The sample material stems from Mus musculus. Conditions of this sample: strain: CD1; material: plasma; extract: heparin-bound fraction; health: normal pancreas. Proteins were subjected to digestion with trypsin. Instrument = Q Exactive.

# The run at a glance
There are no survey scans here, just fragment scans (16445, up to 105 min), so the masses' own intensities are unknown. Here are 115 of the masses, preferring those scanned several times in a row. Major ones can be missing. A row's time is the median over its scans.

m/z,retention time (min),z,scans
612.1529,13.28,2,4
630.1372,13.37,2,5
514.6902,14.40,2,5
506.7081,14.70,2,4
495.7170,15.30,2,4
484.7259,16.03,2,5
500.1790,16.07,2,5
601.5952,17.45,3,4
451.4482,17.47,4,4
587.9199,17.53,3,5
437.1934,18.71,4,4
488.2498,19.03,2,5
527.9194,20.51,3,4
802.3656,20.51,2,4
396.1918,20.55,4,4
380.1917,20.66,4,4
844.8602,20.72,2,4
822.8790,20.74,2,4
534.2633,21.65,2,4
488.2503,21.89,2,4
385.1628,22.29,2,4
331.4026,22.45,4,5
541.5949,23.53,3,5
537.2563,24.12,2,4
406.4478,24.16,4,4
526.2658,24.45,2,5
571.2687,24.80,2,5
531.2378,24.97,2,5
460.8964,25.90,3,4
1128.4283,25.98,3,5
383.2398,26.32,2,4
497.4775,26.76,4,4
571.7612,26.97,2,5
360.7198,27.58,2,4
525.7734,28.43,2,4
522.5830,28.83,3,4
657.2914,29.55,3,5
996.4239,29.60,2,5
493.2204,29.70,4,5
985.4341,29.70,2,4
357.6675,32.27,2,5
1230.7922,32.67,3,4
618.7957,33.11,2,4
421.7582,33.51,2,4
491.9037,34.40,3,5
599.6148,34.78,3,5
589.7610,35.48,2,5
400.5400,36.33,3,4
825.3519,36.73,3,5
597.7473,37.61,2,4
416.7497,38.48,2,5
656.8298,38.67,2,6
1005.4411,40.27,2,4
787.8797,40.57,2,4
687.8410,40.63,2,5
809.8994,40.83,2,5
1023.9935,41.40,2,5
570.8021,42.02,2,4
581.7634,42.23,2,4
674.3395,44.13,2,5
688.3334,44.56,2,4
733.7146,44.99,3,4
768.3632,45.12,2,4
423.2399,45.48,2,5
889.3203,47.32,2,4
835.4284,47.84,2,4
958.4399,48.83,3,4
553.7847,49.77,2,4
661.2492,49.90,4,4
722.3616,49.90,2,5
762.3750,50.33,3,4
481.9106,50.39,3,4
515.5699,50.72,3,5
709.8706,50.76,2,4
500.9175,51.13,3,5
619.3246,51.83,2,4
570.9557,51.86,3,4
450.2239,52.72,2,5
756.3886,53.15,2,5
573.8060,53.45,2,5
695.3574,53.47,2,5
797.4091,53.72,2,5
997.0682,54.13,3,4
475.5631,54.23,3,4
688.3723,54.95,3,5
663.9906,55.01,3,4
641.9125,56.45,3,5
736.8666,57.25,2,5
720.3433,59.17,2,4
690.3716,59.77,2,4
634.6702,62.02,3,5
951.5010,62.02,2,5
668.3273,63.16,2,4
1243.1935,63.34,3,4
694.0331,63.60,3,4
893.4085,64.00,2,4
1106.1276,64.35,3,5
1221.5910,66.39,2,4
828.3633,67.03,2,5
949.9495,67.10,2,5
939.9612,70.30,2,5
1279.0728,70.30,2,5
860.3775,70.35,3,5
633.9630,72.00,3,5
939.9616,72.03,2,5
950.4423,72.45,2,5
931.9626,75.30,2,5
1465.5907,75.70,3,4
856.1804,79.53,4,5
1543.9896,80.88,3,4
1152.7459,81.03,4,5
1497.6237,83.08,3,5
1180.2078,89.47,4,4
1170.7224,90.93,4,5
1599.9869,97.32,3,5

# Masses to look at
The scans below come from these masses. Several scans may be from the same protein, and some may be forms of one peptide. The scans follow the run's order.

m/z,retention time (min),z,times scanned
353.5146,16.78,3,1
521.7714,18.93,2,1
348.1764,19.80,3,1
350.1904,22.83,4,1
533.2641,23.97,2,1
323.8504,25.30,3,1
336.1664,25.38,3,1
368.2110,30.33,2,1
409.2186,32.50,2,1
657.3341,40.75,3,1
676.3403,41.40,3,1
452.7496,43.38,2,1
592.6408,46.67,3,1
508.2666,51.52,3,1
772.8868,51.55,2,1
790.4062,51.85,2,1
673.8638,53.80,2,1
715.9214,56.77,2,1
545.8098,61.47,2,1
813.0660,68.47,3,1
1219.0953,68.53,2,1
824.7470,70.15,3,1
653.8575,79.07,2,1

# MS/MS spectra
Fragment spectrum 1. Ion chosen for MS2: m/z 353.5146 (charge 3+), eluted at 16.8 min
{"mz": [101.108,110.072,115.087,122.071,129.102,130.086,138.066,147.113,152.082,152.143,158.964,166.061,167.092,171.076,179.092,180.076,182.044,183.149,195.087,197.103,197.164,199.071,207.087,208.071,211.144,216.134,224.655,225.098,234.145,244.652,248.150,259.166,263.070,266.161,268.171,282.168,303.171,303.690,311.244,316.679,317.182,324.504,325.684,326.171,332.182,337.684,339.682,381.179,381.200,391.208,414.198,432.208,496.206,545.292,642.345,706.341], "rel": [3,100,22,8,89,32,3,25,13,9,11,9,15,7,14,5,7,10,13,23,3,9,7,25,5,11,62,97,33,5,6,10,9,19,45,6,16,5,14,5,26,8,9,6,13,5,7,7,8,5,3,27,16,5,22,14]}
Labelled peaks: 110.07 = imm. H, 225.10 = b2, 129.10 = y1-H2O, 234.15 = y2, 130.09 = y1-NH3, 432.21 = y4-CH4SO, 317.18 = y3-CH4SO, 147.11 = y1, 197.10 = a2, 642.35 = y6-CH4SO, 496.21 = y4, 706.34 = y6, 332.18 = p-CH4SO³⁺, 216.13 = y2-H2O, 324.50 = y8³⁺, 381.18 = y3, 207.09 = b2-H2O, 339.68 = b6²⁺, 326.17 = int. PLD, 282.17 = b5²⁺, 545.29 = y5-CH4SO, 101.11 = imm. K
ID: SHKPLDM(ox)SK
Estimated probability: 0.99
Protein: Complement C4-B (C4b, P01029) (or a close relative)

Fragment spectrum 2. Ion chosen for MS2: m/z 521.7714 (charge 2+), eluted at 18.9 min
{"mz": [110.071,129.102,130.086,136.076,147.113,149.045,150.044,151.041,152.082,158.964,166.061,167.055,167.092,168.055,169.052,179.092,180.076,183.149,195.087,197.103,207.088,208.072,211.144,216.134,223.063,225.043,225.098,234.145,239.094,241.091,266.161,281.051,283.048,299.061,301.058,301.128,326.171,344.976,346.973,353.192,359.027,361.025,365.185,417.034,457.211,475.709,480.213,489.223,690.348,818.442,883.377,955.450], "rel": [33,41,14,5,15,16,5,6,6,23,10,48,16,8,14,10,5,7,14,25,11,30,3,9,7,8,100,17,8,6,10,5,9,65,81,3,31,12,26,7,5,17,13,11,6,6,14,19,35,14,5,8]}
Compared with scan 1, the neutral mass is about 15.99 Da lighter. Shared peaks include scan 1's b2, y1 and y2. Moved by the same mass: scan 1's y3 to 365.19, y4 to 480.21, y6 to 690.35.
Labelled peaks: 225.10 = b2, 129.10 = y1-H2O, 690.35 = y6, 110.07 = imm. H, 326.17 = int. PLD, 197.10 = a2, 234.15 = y2, 147.11 = y1, 480.21 = y4, 130.09 = y1-NH3, 818.44 = y7, 365.19 = y3, 207.09 = b2-H2O, 216.13 = y2-H2O, 353.19 = b3, 457.21 = int. PLDM
ID: SHKPLDMSK
Estimated probability: 0.99
Protein: Complement C4-B (C4b, P01029) (or a close relative)

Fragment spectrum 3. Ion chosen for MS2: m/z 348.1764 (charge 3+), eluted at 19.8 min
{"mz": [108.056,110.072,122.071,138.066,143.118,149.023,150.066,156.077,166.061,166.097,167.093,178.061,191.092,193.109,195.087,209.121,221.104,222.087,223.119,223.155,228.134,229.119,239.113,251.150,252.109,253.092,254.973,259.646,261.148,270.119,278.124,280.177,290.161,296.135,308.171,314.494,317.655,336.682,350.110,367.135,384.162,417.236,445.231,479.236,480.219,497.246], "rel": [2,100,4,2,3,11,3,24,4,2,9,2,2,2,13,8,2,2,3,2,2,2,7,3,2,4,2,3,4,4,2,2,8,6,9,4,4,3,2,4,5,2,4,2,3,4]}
Labelled peaks: 110.07 = imm. H, 156.08 = y1, 195.09 = int. HG, 308.17 = int. HGL, 167.09 = int. HG-CO, 239.11 = b2, 296.14 = b3, 384.16 = y3, 497.25 = y4, 314.49 = y8³⁺, 317.66 = y5²⁺, 253.09 = y2-NH3, 367.14 = y3-NH3, 270.12 = y2, 445.23 = int. HGLH, 480.22 = y4-NH3, 251.15 = int. LH, 252.11 = y2-H2O, 138.07 = y1-H2O, 223.16 = int. LH-CO, 228.13 = int. LN, 221.10 = b2-H2O, 479.24 = y4-H2O, 278.12 = b3-H2O
ID: THGLHLNNH
Estimated probability: 0.99
Protein: Complement C4-B (C4b, P01029)

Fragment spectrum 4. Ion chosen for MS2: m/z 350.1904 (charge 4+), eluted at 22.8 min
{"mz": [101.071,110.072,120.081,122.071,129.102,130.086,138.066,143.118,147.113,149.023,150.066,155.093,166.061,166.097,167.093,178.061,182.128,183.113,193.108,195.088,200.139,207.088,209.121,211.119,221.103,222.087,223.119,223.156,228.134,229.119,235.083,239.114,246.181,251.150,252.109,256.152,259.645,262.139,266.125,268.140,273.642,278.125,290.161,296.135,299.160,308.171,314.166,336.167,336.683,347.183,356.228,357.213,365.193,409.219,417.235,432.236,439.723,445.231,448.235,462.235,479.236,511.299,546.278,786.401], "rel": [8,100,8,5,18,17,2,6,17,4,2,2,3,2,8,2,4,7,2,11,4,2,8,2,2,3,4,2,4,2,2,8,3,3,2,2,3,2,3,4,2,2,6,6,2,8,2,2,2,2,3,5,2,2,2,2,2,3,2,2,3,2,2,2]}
Relative to scan 3, the neutral mass is about 355.23 Da heavier. Shared peaks include scan 3's b2 and b3. Shifted by that mass: that scan's y1 to 511.30 (y4 here).
Labelled peaks: 110.07 = imm. H, 129.10 = y1-H2O, 130.09 = y1-NH3, 147.11 = y1, 195.09 = int. HG, 101.07 = imm. Q, 239.11 = b2, 209.12 = y5³⁺, 308.17 = int. HGL, 167.09 = int. HG-CO, 296.14 = b3, 357.21 = y3-NH3, 268.14 = a3, 228.13 = int. LN, 200.14 = int. LN-CO, 356.23 = y3-H2O, 445.23 = int. HGLH, 246.18 = y2, 251.15 = int. LH, 479.24 = int. HLNN, 266.13 = int. HQ, 223.16 = int. LH-CO, 278.13 = b3-H2O, 273.64 = b5²⁺, 252.11 = int. NH, 409.22 = b4, 221.10 = b2-H2O, 546.28 = b5, 256.15 = y4²⁺, 211.12 = a2, 511.30 = y4, 365.19 = int. HLN
ID: THGLHLNNHQVK
Estimated probability: 0.99
Protein: Complement C4-B (C4b, P01029)

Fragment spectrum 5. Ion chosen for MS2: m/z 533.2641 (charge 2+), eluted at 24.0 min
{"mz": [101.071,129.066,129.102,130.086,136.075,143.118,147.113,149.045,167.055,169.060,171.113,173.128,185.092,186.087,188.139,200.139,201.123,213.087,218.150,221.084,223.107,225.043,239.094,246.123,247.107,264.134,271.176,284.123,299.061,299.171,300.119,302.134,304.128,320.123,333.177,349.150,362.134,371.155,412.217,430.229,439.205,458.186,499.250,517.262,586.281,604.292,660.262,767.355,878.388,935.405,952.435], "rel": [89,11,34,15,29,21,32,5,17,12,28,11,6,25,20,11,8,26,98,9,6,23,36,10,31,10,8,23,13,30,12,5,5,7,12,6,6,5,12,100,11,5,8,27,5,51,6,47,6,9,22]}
Labelled peaks: 430.23 = y4, 218.15 = y2, 101.07 = imm. Q, 604.29 = y6, 767.36 = y7, 129.10 = y1-H2O, 147.11 = y1, 299.17 = b3, 136.08 = imm. Y, 171.11 = b2, 517.26 = y5, 213.09 = int. PD, 186.09 = int. GQ, 284.12 = int. PDA, 952.44 = y9, 143.12 = a2, 130.09 = y1-NH3, 412.22 = y4-H2O, 300.12 = int. SPD, 333.18 = y3, 439.21 = y8-H2O²⁺, 200.14 = y2-H2O, 935.41 = y9-NH3, 201.12 = y2-NH3, 271.18 = a3, 499.25 = y5-H2O, 349.15 = int. GQY, 185.09 = int. SP, 878.39 = y8-NH3, 586.28 = y6-H2O, 371.16 = int. SPDA
ID: LGQYSSPDAK
Estimated probability: 0.99
Protein: Complement C4-B (C4b, P01029) (or a close relative)

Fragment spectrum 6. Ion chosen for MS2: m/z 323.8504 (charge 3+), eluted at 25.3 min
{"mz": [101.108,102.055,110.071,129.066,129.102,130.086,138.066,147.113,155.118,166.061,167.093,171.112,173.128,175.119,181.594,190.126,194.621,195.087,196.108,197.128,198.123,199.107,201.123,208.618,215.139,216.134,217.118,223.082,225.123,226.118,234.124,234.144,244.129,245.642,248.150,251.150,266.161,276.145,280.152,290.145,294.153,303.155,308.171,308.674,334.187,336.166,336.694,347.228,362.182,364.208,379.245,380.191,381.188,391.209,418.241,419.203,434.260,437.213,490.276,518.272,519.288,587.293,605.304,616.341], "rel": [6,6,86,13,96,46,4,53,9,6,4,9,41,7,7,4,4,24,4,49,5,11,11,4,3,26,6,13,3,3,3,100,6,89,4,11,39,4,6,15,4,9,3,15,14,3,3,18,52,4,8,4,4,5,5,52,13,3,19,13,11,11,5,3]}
Labelled peaks: 234.14 = y2, 129.10 = y1-H2O, 110.07 = imm. H, 147.11 = y1, 419.20 = b4-H2O, 362.18 = b3-H2O, 130.09 = y1-NH3, 173.13 = int. SL-CO, 216.13 = y2-H2O, 195.09 = int. HG, 347.23 = y3, 518.27 = b5-H2O, 434.26 = y4, 251.15 = int. IH, 201.12 = int. SL, 303.16 = b6-H2O²⁺, 181.59 = b3-H2O²⁺, 217.12 = y2-NH3, 101.11 = imm. K, 244.13 = int. GVS, 102.06 = a1, 605.30 = b6-H2O, 364.21 = y7²⁺, 167.09 = int. HG-CO, 381.19 = int. HGVS, 294.15 = int. HGV, 380.19 = b3, 215.14 = a2, 308.17 = int. IHG, 225.12 = b2-H2O, 226.12 = int. GVS-H2O, 437.21 = b4
ID: EIHGVSLSK
Estimated probability: 0.99
Protein: Complement C4-B (C4b, P01029) (or a close relative)

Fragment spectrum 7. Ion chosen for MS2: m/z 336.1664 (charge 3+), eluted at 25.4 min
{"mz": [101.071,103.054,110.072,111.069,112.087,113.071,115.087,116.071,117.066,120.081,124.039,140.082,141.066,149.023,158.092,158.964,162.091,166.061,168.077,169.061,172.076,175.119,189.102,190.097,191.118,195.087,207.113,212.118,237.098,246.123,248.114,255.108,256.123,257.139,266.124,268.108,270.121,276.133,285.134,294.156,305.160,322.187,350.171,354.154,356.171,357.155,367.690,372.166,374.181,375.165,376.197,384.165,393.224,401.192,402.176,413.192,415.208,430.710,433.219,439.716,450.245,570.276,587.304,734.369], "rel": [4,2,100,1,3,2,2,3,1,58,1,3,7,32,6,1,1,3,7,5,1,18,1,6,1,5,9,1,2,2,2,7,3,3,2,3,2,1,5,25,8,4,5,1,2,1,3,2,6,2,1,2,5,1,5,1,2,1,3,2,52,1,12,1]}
Labelled peaks: 110.07 = imm. H, 120.08 = imm. F, 450.25 = y4, 294.16 = y5²⁺, 175.12 = y1, 587.30 = y5, 305.16 = y2-NH3, 168.08 = b2-H2O, 255.11 = b3-H2O, 158.09 = a2, 169.06 = b2-NH3, 195.09 = int. HG, 285.13 = int. FH, 402.18 = b4-H2O, 393.22 = y3, 322.19 = y2, 101.07 = a1, 112.09 = imm. R-NH3, 367.69 = y6²⁺, 433.22 = y4-NH3, 257.14 = int. FH-CO, 266.12 = int. HGA, 270.12 = b5-H2O²⁺, 439.72 = y8²⁺, 372.17 = int. SFH, 734.37 = y6, 354.15 = int. SFH-H2O, 413.19 = int. FHGA, 430.71 = y8-H2O²⁺, 276.13 = int. GAF, 570.28 = y5-NH3, 376.20 = y3-NH3
ID: QGSFHGAFR
Estimated probability: 0.99
Protein: Complement C4-B (C4b, P01029)

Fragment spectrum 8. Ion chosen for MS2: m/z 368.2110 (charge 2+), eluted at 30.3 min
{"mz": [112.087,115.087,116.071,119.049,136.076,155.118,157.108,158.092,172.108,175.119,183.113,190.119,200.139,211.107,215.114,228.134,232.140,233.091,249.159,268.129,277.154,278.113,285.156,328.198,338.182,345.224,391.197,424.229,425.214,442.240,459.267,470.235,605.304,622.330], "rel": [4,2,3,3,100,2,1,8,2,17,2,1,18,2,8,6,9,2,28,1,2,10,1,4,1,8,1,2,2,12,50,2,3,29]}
Labelled peaks: 136.08 = imm. Y, 459.27 = y5, 622.33 = y6, 249.16 = a2, 175.12 = y1, 442.24 = y5-NH3, 232.14 = y2, 215.11 = y2-NH3, 158.09 = y1-NH3, 228.13 = int. AVG, 112.09 = imm. R-NH3, 605.30 = y6-NH3, 277.15 = b2, 157.11 = y1-H2O, 391.20 = int. YAVG, 285.16 = int. AVGG
ID: LYAVGGR
Estimated probability: 0.45
Protein: Complement C4-B (C4b, P01029) (or a close relative), if the peptide is right

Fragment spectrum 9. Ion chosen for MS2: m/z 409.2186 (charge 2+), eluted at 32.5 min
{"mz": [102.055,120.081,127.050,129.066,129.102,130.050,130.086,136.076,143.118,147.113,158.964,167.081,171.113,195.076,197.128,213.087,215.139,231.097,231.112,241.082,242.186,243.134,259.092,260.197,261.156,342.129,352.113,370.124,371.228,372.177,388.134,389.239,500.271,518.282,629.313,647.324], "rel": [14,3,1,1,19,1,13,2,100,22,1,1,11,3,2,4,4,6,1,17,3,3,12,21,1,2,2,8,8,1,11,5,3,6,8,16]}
Labelled peaks: 143.12 = a2, 147.11 = y1, 260.20 = y2, 129.10 = y1-H2O, 241.08 = int. EE-H2O, 647.32 = y5, 102.06 = imm. E, 130.09 = y1-NH3, 259.09 = int. EE, 171.11 = b2, 388.13 = int. EEE, 370.12 = int. EEE-H2O, 371.23 = y3-H2O, 629.31 = y5-H2O, 231.10 = int. EE-CO, 518.28 = y4, 389.24 = y3, 215.14 = int. LE-CO, 242.19 = y2-H2O, 500.27 = y4-H2O, 243.13 = int. LE, 372.18 = int. LEE
ID: GLEEELK
Estimated probability: 0.98
Protein: Complement C4-B (C4b, P01029) (or a close relative)

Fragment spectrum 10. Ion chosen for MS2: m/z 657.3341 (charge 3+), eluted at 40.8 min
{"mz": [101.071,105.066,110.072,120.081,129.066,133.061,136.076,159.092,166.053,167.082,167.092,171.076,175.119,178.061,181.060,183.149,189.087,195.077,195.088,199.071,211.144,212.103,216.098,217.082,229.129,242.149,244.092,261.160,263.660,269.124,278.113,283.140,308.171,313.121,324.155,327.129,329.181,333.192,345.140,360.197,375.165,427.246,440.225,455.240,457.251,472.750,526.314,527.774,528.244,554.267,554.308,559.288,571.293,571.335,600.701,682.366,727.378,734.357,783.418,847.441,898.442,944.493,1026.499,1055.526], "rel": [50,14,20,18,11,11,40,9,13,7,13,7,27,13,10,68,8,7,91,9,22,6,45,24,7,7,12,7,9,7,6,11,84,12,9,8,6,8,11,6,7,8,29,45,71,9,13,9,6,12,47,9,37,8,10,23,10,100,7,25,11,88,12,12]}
Labelled peaks: 734.36 = y6, 195.09 = b2, 944.49 = y8, 308.17 = b3, 457.25 = y4, 183.15 = int. PI-CO, 101.07 = imm. Q, 554.31 = b5, 455.24 = b4, 216.10 = int. DQ-CO, 136.08 = imm. Y, 571.29 = y5, 440.23 = y4-NH3, 175.12 = y1, 847.44 = y7, 217.08 = int. TD, 682.37 = b6, 211.14 = int. PI, 110.07 = imm. H, 120.08 = imm. F, 167.09 = a2, 526.31 = a5, 1026.50 = b9, 244.09 = int. DQ, 554.27 = y5-NH3, 1055.53 = y9-NH3, 283.14 = int. PGQ, 345.14 = int. QTD, 898.44 = b8, 472.75 = y8²⁺, 199.07 = int. TD-H2O, 427.25 = a4, 189.09 = int. TD-CO, 327.13 = int. QTD-H2O, 375.17 = int. YNP, 261.16 = int. IF, 229.13 = y4²⁺, 783.42 = b7, 269.12 = int. NPG, 329.18 = int. VQT, 360.20 = y3, 278.11 = int. YN, 212.10 = int. NP
ID: GHIFVQTDQPIYNPGQR
Estimated probability: 0.99
Protein: Complement C4-B (C4b, P01029) (or a close relative)

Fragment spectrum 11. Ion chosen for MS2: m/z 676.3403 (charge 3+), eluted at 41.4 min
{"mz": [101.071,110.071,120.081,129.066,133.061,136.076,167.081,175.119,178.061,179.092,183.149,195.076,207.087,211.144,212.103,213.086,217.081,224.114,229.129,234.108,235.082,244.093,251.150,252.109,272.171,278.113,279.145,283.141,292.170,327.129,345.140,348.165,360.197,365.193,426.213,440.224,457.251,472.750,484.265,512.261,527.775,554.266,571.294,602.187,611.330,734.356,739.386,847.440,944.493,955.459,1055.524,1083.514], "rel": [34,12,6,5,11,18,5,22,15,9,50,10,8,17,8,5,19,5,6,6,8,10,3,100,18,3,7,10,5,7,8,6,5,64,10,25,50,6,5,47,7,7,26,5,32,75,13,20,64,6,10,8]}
Relative to scan 10, this peptide measures about 57.02 Da heavier. Recurring here: scan 10's y3, y4, y4²⁺, y5, y6, y7, y8 and y8²⁺. Shifted by that mass: that scan's b2 to 252.11, b3 to 365.19, b4 to 512.26, b5 to 611.33, b6 to 739.39.
Labelled peaks: 252.11 = b2, 734.36 = y6, 365.19 = b3, 944.49 = y8, 183.15 = int. PI-CO, 457.25 = y4, 512.26 = b4, 101.07 = imm. Q, 611.33 = b5, 571.29 = y5, 440.22 = y4-NH3, 175.12 = y1, 847.44 = y7, 217.08 = int. TD, 136.08 = imm. Y, 211.14 = int. PI, 739.39 = b6, 110.07 = imm. H, 1055.52 = y9-NH3, 244.09 = int. DQ, 283.14 = int. PGQ, 345.14 = int. QTD, 1083.51 = b9, 212.10 = int. NP, 327.13 = int. QTD-H2O, 554.27 = y5-NH3, 955.46 = b8, 120.08 = imm. F, 229.13 = y4²⁺, 472.75 = y8²⁺, 224.11 = a2, 484.27 = a4, 360.20 = y3, 251.15 = int. HI, 278.11 = int. YN
ID: (cam)-GHIFVQTDQPIYNPGQR
Estimated probability: 0.65
Lower-ranked matches: GH(cam)IFVQTDQPIYNPGQR (0.10)
Too few site-determining ions to place the modification firmly.
Protein: Complement C4-B (C4b, P01029) (or a close relative), if the peptide is right

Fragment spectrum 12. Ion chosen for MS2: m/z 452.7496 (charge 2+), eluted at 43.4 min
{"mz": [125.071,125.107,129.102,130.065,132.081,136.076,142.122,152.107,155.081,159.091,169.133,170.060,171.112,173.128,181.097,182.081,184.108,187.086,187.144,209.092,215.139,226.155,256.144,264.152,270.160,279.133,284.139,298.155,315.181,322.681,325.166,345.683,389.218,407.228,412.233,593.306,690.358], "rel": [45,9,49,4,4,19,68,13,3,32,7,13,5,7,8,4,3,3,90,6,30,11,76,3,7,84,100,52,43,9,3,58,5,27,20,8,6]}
Labelled peaks: 187.14 = a2, 279.13 = y2, 345.68 = y5²⁺, 159.09 = imm. W, 215.14 = b2, 407.23 = y3, 412.23 = int. PWK, 136.08 = imm. Y, 593.31 = y4, 690.36 = y5, 389.22 = y3-H2O, 182.08 = y1
ID: ITPWKPY
Estimated probability: 0.98
Protein: Complement C4-B (C4b, P01029) (or a close relative)

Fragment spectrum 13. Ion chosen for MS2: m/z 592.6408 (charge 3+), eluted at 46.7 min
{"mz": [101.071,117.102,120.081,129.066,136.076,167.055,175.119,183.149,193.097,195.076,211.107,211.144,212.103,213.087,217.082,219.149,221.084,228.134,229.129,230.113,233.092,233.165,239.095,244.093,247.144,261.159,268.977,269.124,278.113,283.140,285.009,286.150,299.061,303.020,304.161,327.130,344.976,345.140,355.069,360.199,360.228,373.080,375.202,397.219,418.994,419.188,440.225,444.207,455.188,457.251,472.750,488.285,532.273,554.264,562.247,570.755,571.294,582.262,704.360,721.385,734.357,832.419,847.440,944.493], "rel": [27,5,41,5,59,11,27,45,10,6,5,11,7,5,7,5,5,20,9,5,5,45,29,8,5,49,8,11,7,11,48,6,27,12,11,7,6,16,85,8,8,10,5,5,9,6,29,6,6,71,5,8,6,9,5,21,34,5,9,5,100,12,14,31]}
Relative to scan 10, this peptide measures about 194.08 Da lighter. Shared peaks include that scan's y3, y4, y4²⁺, y5, y6, y7, y8 and y8²⁺. Moved by the same mass: that scan's b4 to 261.16 (b2 here), b5 to 360.23 (b3 here), b6 to 488.29 (b4 here), b8 to 704.36 (b6 here), b9 to 832.42 (b7 here).
Labelled peaks: 734.36 = y6, 457.25 = y4, 136.08 = imm. Y, 261.16 = b2, 183.15 = int. PI-CO, 233.17 = a2, 120.08 = imm. F, 571.29 = y5, 944.49 = y8, 440.23 = y4-NH3, 175.12 = y1, 101.07 = imm. Q, 228.13 = int. VQ, 345.14 = int. QTD, 847.44 = y7, 832.42 = b7, 269.12 = int. NPG, 211.14 = int. PI, 283.14 = int. PGQ, 704.36 = b6, 554.26 = y5-NH3, 229.13 = y4²⁺, 360.23 = b3, 244.09 = int. DQ, 488.29 = b4, 360.20 = y3, 217.08 = int. TD, 278.11 = int. YN, 212.10 = int. NP, 327.13 = int. QTD-H2O, 444.21 = int. VQTD, 286.15 = y5²⁺, 472.75 = y8²⁺, 247.14 = int. FV, 219.15 = int. FV-CO, 375.20 = int. FVQ, 230.11 = int. QT
ID: IFVQTDQPIYNPGQR
Estimated probability: 0.99
Protein: Complement C4-B (C4b, P01029) (or a close relative)

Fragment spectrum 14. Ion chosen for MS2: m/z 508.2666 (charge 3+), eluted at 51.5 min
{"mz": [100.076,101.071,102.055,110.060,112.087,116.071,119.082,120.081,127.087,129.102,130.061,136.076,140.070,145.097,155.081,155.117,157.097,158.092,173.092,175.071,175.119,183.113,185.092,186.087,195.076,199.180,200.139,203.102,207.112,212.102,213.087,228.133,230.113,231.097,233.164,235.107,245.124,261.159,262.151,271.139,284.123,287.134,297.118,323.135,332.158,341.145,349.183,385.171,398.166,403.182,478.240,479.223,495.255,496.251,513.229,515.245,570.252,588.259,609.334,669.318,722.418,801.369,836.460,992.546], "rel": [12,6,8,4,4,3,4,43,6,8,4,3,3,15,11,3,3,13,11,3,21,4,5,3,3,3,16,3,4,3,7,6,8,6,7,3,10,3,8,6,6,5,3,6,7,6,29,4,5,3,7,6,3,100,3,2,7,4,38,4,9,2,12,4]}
Labelled peaks: 496.25 = y4, 120.08 = imm. F, 609.33 = y5, 349.18 = y3, 175.12 = y1, 200.14 = int. NL-CO, 145.10 = a2, 158.09 = y1-NH3, 836.46 = y7, 173.09 = b2, 155.08 = b2-H2O, 245.12 = y2-NH3, 722.42 = y6, 129.10 = int. GV-CO, 102.06 = imm. E, 262.15 = y2, 230.11 = int. TQ, 332.16 = y3-NH3, 570.25 = b6-H2O, 213.09 = int. TE-H2O, 233.16 = int. LF-CO, 478.24 = y4-H2O, 479.22 = y4-NH3, 284.12 = b3-H2O, 101.07 = imm. Q, 228.13 = int. NL, 231.10 = int. TE, 271.14 = int. GVN, 287.13 = int. TQG, 669.32 = b7-H2O, 207.11 = int. FS-CO, 588.26 = b6, 112.09 = imm. R-NH3, 385.17 = b4-H2O, 992.55 = y9, 212.10 = int. TQ-H2O, 513.23 = b5-H2O, 203.10 = int. TE-CO, 157.10 = int. GV, 186.09 = int. QG, 175.07 = int. SS, 261.16 = int. LF, 235.11 = int. FS, 403.18 = b4, 801.37 = b8
ID: ATETQGVNLLFSSR
Estimated probability: 0.99
Protein: Complement C4-B (C4b, P01029)

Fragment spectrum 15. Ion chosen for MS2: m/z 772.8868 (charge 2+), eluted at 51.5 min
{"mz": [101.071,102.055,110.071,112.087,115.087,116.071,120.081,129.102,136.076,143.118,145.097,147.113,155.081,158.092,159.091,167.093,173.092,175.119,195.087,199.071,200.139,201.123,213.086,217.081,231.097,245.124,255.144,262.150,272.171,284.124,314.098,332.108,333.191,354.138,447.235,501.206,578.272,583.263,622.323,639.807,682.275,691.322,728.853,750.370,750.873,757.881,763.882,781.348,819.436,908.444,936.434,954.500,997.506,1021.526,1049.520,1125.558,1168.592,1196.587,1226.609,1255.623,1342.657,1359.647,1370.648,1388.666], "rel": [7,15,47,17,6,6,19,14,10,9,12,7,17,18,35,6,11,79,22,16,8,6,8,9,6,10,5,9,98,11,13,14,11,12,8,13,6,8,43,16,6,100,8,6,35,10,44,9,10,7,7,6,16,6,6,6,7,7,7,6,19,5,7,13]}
Labelled peaks: 175.12 = y1, 763.88 = p-H2O²⁺, 1342.66 = a13, 120.08 = imm. F, 158.09 = y1-NH3, 155.08 = b2-H2O, 112.09 = imm. R-NH3, 145.10 = a2, 173.09 = b2, 819.44 = y7-NH3, 245.12 = y2-NH3, 262.15 = y2, 728.85 = y13-NH3²⁺, 1196.59 = b11, 936.43 = b9, 1370.65 = b13, 1168.59 = a11, 908.44 = a9, 101.07 = imm. Q, 1021.53 = a10, 1049.52 = b10
ID: ATETQGVNLLFSSR with a sodium ion in place of a proton (+21.982 Da); the site is not settled
Estimated probability: 0.30
Protein: Complement C4-B (C4b, P01029), if the peptide is right

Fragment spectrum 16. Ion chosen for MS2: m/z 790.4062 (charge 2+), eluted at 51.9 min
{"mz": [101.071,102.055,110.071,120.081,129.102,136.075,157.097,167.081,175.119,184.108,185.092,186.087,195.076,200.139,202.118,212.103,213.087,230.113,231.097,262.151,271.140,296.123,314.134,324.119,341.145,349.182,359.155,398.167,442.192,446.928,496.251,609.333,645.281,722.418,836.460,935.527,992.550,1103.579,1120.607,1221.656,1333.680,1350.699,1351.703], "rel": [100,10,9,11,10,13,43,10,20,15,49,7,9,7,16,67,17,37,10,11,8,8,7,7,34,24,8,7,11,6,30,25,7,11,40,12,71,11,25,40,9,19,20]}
Relative to scan 14, this peptide measures about 57.02 Da heavier. Shared peaks include that scan's y1, y2, y3, y4, y5, y6, y7 and y9. Shifted by that mass: that scan's b2 to 230.11, b6 to 645.28.
Labelled peaks: 101.07 = a1, 992.55 = y9, 212.10 = b2-H2O, 157.10 = int. GV, 1221.66 = y11, 836.46 = y7, 230.11 = b2, 341.15 = b3-H2O, 496.25 = y4, 609.33 = y5, 1120.61 = y10, 349.18 = y3, 1351.70 = y12 M+1, 175.12 = y1, 1350.70 = y12, 213.09 = int. TE-H2O, 202.12 = a2, 935.53 = y8, 442.19 = b4-H2O, 120.08 = imm. F, 262.15 = y2, 1103.58 = y10-NH3, 722.42 = y6, 231.10 = int. TE, 102.06 = imm. E, 129.10 = int. GV-CO, 1333.68 = y12-NH3, 359.16 = b3, 271.14 = int. GVN, 645.28 = b6, 186.09 = int. QG
ID: (cam)-ATETQGVNLLFSSR
Estimated probability: 0.65
Protein: Complement C4-B (C4b, P01029), if the peptide is right

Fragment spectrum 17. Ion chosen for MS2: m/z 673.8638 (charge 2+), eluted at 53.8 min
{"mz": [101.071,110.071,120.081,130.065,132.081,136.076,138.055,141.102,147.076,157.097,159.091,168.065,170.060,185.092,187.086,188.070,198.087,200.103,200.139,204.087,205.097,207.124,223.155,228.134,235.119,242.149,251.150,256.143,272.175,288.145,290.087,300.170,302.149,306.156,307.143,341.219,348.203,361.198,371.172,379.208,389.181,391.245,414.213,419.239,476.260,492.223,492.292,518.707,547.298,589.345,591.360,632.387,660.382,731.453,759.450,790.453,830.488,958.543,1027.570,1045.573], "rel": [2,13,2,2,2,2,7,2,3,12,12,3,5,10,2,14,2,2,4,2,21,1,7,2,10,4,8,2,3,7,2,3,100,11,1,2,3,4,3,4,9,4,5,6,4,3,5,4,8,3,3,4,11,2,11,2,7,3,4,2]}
Labelled peaks: 302.15 = y2, 205.10 = y1, 110.07 = imm. H, 159.09 = imm. W, 157.10 = int. SP-CO, 306.16 = b3, 759.45 = b7, 660.38 = b6, 185.09 = int. SP, 235.12 = int. PH, 389.18 = y3, 251.15 = int. HI, 547.30 = b5, 288.15 = b3-H2O, 223.16 = int. HI-CO, 830.49 = b8, 419.24 = b4, 492.29 = int. HIQL, 632.39 = a6, 379.21 = int. HIQ, 242.15 = int. IQ, 476.26 = int. PHIQ, 1027.57 = b10-H2O, 391.25 = a4, 958.54 = b9, 371.17 = y3-H2O, 348.20 = int. PHI, 589.35 = int. PHIQL, 141.10 = a2, 187.09 = y1-H2O, 731.45 = a7, 101.07 = imm. Q, 1045.57 = b10, 200.10 = int. AQ, 341.22 = int. QLV, 207.12 = int. PH-CO
ID: APHIQLVAQSPW
Estimated probability: 0.99
Protein: Complement C4-B (C4b, P01029)

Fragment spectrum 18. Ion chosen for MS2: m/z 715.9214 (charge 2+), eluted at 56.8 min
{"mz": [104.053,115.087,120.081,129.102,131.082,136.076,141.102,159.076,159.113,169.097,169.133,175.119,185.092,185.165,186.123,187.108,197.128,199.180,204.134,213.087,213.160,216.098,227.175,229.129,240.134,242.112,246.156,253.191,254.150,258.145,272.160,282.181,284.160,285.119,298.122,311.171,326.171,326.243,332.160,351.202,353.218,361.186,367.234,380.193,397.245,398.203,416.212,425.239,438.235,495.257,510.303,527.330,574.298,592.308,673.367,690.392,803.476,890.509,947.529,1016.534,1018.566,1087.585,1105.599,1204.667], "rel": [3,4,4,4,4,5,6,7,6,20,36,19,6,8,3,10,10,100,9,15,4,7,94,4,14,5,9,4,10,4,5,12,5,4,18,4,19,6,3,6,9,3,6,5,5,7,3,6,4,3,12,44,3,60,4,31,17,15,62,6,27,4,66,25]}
Labelled peaks: 199.18 = a2, 227.18 = b2, 1105.60 = y11, 947.53 = y9, 527.33 = y5, 690.39 = y6, 1018.57 = y10, 1204.67 = y12, 169.10 = int. PA, 175.12 = y1, 803.48 = y7, 890.51 = y8, 240.13 = int. VSA-H2O, 510.30 = y5-NH3, 282.18 = int. PAI, 187.11 = int. VS, 246.16 = y2, 353.22 = int. PAIA, 185.17 = int. LV-CO, 216.10 = int. SAG, 159.08 = int. SA, 159.11 = int. VS-CO, 326.24 = b3, 141.10 = int. PA-CO, 136.08 = imm. Y, 258.15 = int. VSA, 213.16 = int. LV, 1087.59 = y11-H2O, 131.08 = int. SA-CO, 229.13 = y2-NH3, 673.37 = y6-NH3, 332.16 = int. YPA
ID: LLVSAGSLYPAIAR
Estimated probability: 0.99
Protein: Complement C4-B (C4b, P01029)

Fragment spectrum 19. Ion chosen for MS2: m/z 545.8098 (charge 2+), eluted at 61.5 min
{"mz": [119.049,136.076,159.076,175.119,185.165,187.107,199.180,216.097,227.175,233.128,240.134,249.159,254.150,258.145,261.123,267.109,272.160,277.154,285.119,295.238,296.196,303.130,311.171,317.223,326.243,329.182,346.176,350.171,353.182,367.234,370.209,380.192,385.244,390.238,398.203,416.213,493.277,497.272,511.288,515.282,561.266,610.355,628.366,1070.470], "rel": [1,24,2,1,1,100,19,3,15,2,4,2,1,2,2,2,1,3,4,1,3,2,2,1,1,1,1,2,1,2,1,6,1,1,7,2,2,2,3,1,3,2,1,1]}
Compared with scan 18, this peptide measures about 340.22 Da lighter. The peaks in common include scan 18's b2 and b3. Moved by the same mass: scan 18's y5 to 187.11 (y2 here), y6 to 350.17 (y3 here).
Labelled peaks: 187.11 = y2, 136.08 = imm. Y, 199.18 = a2, 227.18 = b2, 240.13 = int. VSA-H2O, 277.15 = int. LY, 216.10 = int. SAG, 610.36 = b7-H2O, 350.17 = y3, 159.08 = int. SA, 303.13 = int. SAGS, 249.16 = int. LY-CO, 233.13 = int. YP-CO, 261.12 = int. YP, 258.15 = int. VSA, 326.24 = b3, 628.37 = b7, 329.18 = int. AGSL
ID: LLVSAGSLYPA
Estimated probability: 0.98
Protein: Complement C4-B (C4b, P01029)

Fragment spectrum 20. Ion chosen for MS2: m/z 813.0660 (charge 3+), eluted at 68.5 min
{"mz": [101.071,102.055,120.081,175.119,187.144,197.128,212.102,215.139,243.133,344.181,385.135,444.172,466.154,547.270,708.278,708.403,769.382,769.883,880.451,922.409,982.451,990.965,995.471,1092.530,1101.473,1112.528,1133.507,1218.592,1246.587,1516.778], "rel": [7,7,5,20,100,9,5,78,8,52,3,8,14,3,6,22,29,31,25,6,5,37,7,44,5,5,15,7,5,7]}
Labelled peaks: 187.14 = a2, 215.14 = b2, 344.18 = b3, 1092.53 = y10, 990.97 = y19²⁺, 880.45 = y8, 708.40 = y6, 175.12 = y1, 1133.51 = b11, 466.15 = int. PGSSD(na), 197.13 = b2-H2O, 243.13 = int. LE, 1218.59 = a12, 995.47 = y9, 102.06 = imm. E, 922.41 = b9, 212.10 = int. PN, 1246.59 = b12, 120.08 = imm. F, 982.45 = y19-NH3²⁺, 385.14 = int. PDGD
ID: TLEIPGSSDPNIVPDGDFSSLVR plus a sodium ion in place of a proton (+21.982 Da), site not determined
Estimated probability: 0.90
Protein: Complement C4-B (C4b, P01029)

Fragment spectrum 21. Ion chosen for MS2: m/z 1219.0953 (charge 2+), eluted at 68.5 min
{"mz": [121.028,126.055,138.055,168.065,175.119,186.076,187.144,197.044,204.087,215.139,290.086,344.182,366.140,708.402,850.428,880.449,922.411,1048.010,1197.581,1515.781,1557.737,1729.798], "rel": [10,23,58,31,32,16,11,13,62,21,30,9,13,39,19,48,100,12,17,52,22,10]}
Labelled peaks: 922.41 = b9, 1515.78 = y14, 880.45 = y8, 708.40 = y6, 175.12 = y1, 1557.74 = b15, 215.14 = b2, 187.14 = a2, 1729.80 = b17, 344.18 = b3
ID: TLEIPGSSDPNIVPDGDFSSLVR and a sodium ion in place of a proton (+21.982 Da), position not fixed by the fragments
Estimated probability: 0.40
Protein: Complement C4-B (C4b, P01029), if the peptide is right

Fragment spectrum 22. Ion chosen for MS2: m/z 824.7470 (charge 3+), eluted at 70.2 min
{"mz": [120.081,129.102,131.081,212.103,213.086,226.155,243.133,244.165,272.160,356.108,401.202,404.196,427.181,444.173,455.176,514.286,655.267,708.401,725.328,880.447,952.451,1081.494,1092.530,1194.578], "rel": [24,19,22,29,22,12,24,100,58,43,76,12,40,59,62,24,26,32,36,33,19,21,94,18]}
Labelled peaks: 244.17 = a2, 1092.53 = y10, 401.20 = b3, 444.17 = int. PGSSD, 272.16 = b2, 880.45 = y8, 708.40 = y6, 212.10 = int. PN, 514.29 = b4, 120.08 = imm. F, 243.13 = int. LE, 131.08 = a1, 213.09 = int. DP
ID: (cam)-TLEIPGSSDPNIVPDGDFSSLVR
Estimated probability: 0.40
Protein: Complement C4-B (C4b, P01029), if the peptide is right

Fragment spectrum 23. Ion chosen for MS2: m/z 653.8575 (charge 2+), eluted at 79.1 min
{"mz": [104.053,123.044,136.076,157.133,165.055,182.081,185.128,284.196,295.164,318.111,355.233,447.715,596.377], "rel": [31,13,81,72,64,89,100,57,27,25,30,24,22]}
Labelled peaks: 185.13 = b2, 182.08 = y1, 136.08 = imm. Y, 157.13 = a2, 284.20 = b3, 104.05 = imm. M, 355.23 = b4, 295.16 = y2, 318.11 = int. DMA, 596.38 = b7
ID: ALVALGAVDMALY
Estimated probability: 0.99
Protein: Complement C4-B (C4b, P01029)

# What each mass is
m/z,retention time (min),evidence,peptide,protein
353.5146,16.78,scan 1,SHKPLDM(ox)SK,C4b (or a close relative)
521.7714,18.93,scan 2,SHKPLDMSK,C4b (or a close relative)
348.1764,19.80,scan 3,THGLHLNNH,C4b
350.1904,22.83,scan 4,THGLHLNNHQVK,C4b
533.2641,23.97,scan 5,LGQYSSPDAK,C4b (or a close relative)
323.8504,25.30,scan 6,EIHGVSLSK,C4b (or a close relative)
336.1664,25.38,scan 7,QGSFHGAFR,C4b
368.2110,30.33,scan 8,LYAVGGR (only a guess),"C4b (or a close relative), if the peptide is right"
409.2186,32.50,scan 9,GLEEELK,C4b (or a close relative)
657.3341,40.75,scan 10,GHIFVQTDQPIYNPGQR,C4b (or a close relative)
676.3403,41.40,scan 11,(cam)-GHIFVQTDQPIYNPGQR (uncertain),"C4b (or a close relative), if the peptide is right"
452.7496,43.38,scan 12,ITPWKPY,C4b (or a close relative)
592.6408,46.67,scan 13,IFVQTDQPIYNPGQR,C4b (or a close relative)
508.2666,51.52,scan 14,ATETQGVNLLFSSR,C4b
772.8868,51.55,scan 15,"ATETQGVNLLFSSR and a sodium ion in place of a proton (+21.982 Da), position not fixed by the fragments (only a guess)","C4b, if the peptide is right"
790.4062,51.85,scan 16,(cam)-ATETQGVNLLFSSR (uncertain),"C4b, if the peptide is right"
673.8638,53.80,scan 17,APHIQLVAQSPW,C4b
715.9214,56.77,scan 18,LLVSAGSLYPAIAR,C4b
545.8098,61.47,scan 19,LLVSAGSLYPA,C4b
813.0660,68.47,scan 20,TLEIPGSSDPNIVPDGDFSSLVR with a sodium ion in place of a proton (+21.982 Da); the site is not settled,C4b
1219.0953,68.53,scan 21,TLEIPGSSDPNIVPDGDFSSLVR with a sodium ion in place of a proton (+21.982 Da) (unlocalised) (only a guess),"C4b, if the peptide is right"
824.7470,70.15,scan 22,(cam)-TLEIPGSSDPNIVPDGDFSSLVR (only a guess),"C4b, if the peptide is right"
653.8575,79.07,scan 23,ALVALGAVDMALY,C4b

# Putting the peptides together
- Scans 1, 2, 3, 4, 5, 6, 7, 9, 10, 12, 13, 14, 17, 18, 19, 20 and 23: 16 peptides of Complement C4-B (C4b, P01029). These scans cover residues 103-114, 122-135, 137-153, 243-249, 443-456, 595-607, 613-621, 689-698, 805-813, 953-975, 1288-1296 and 1337-1355 of its 1738 residues. 7 of the peptides could also come from a close relative. Scans 8, 11, 15, 16, 21 and 22 may belong here too.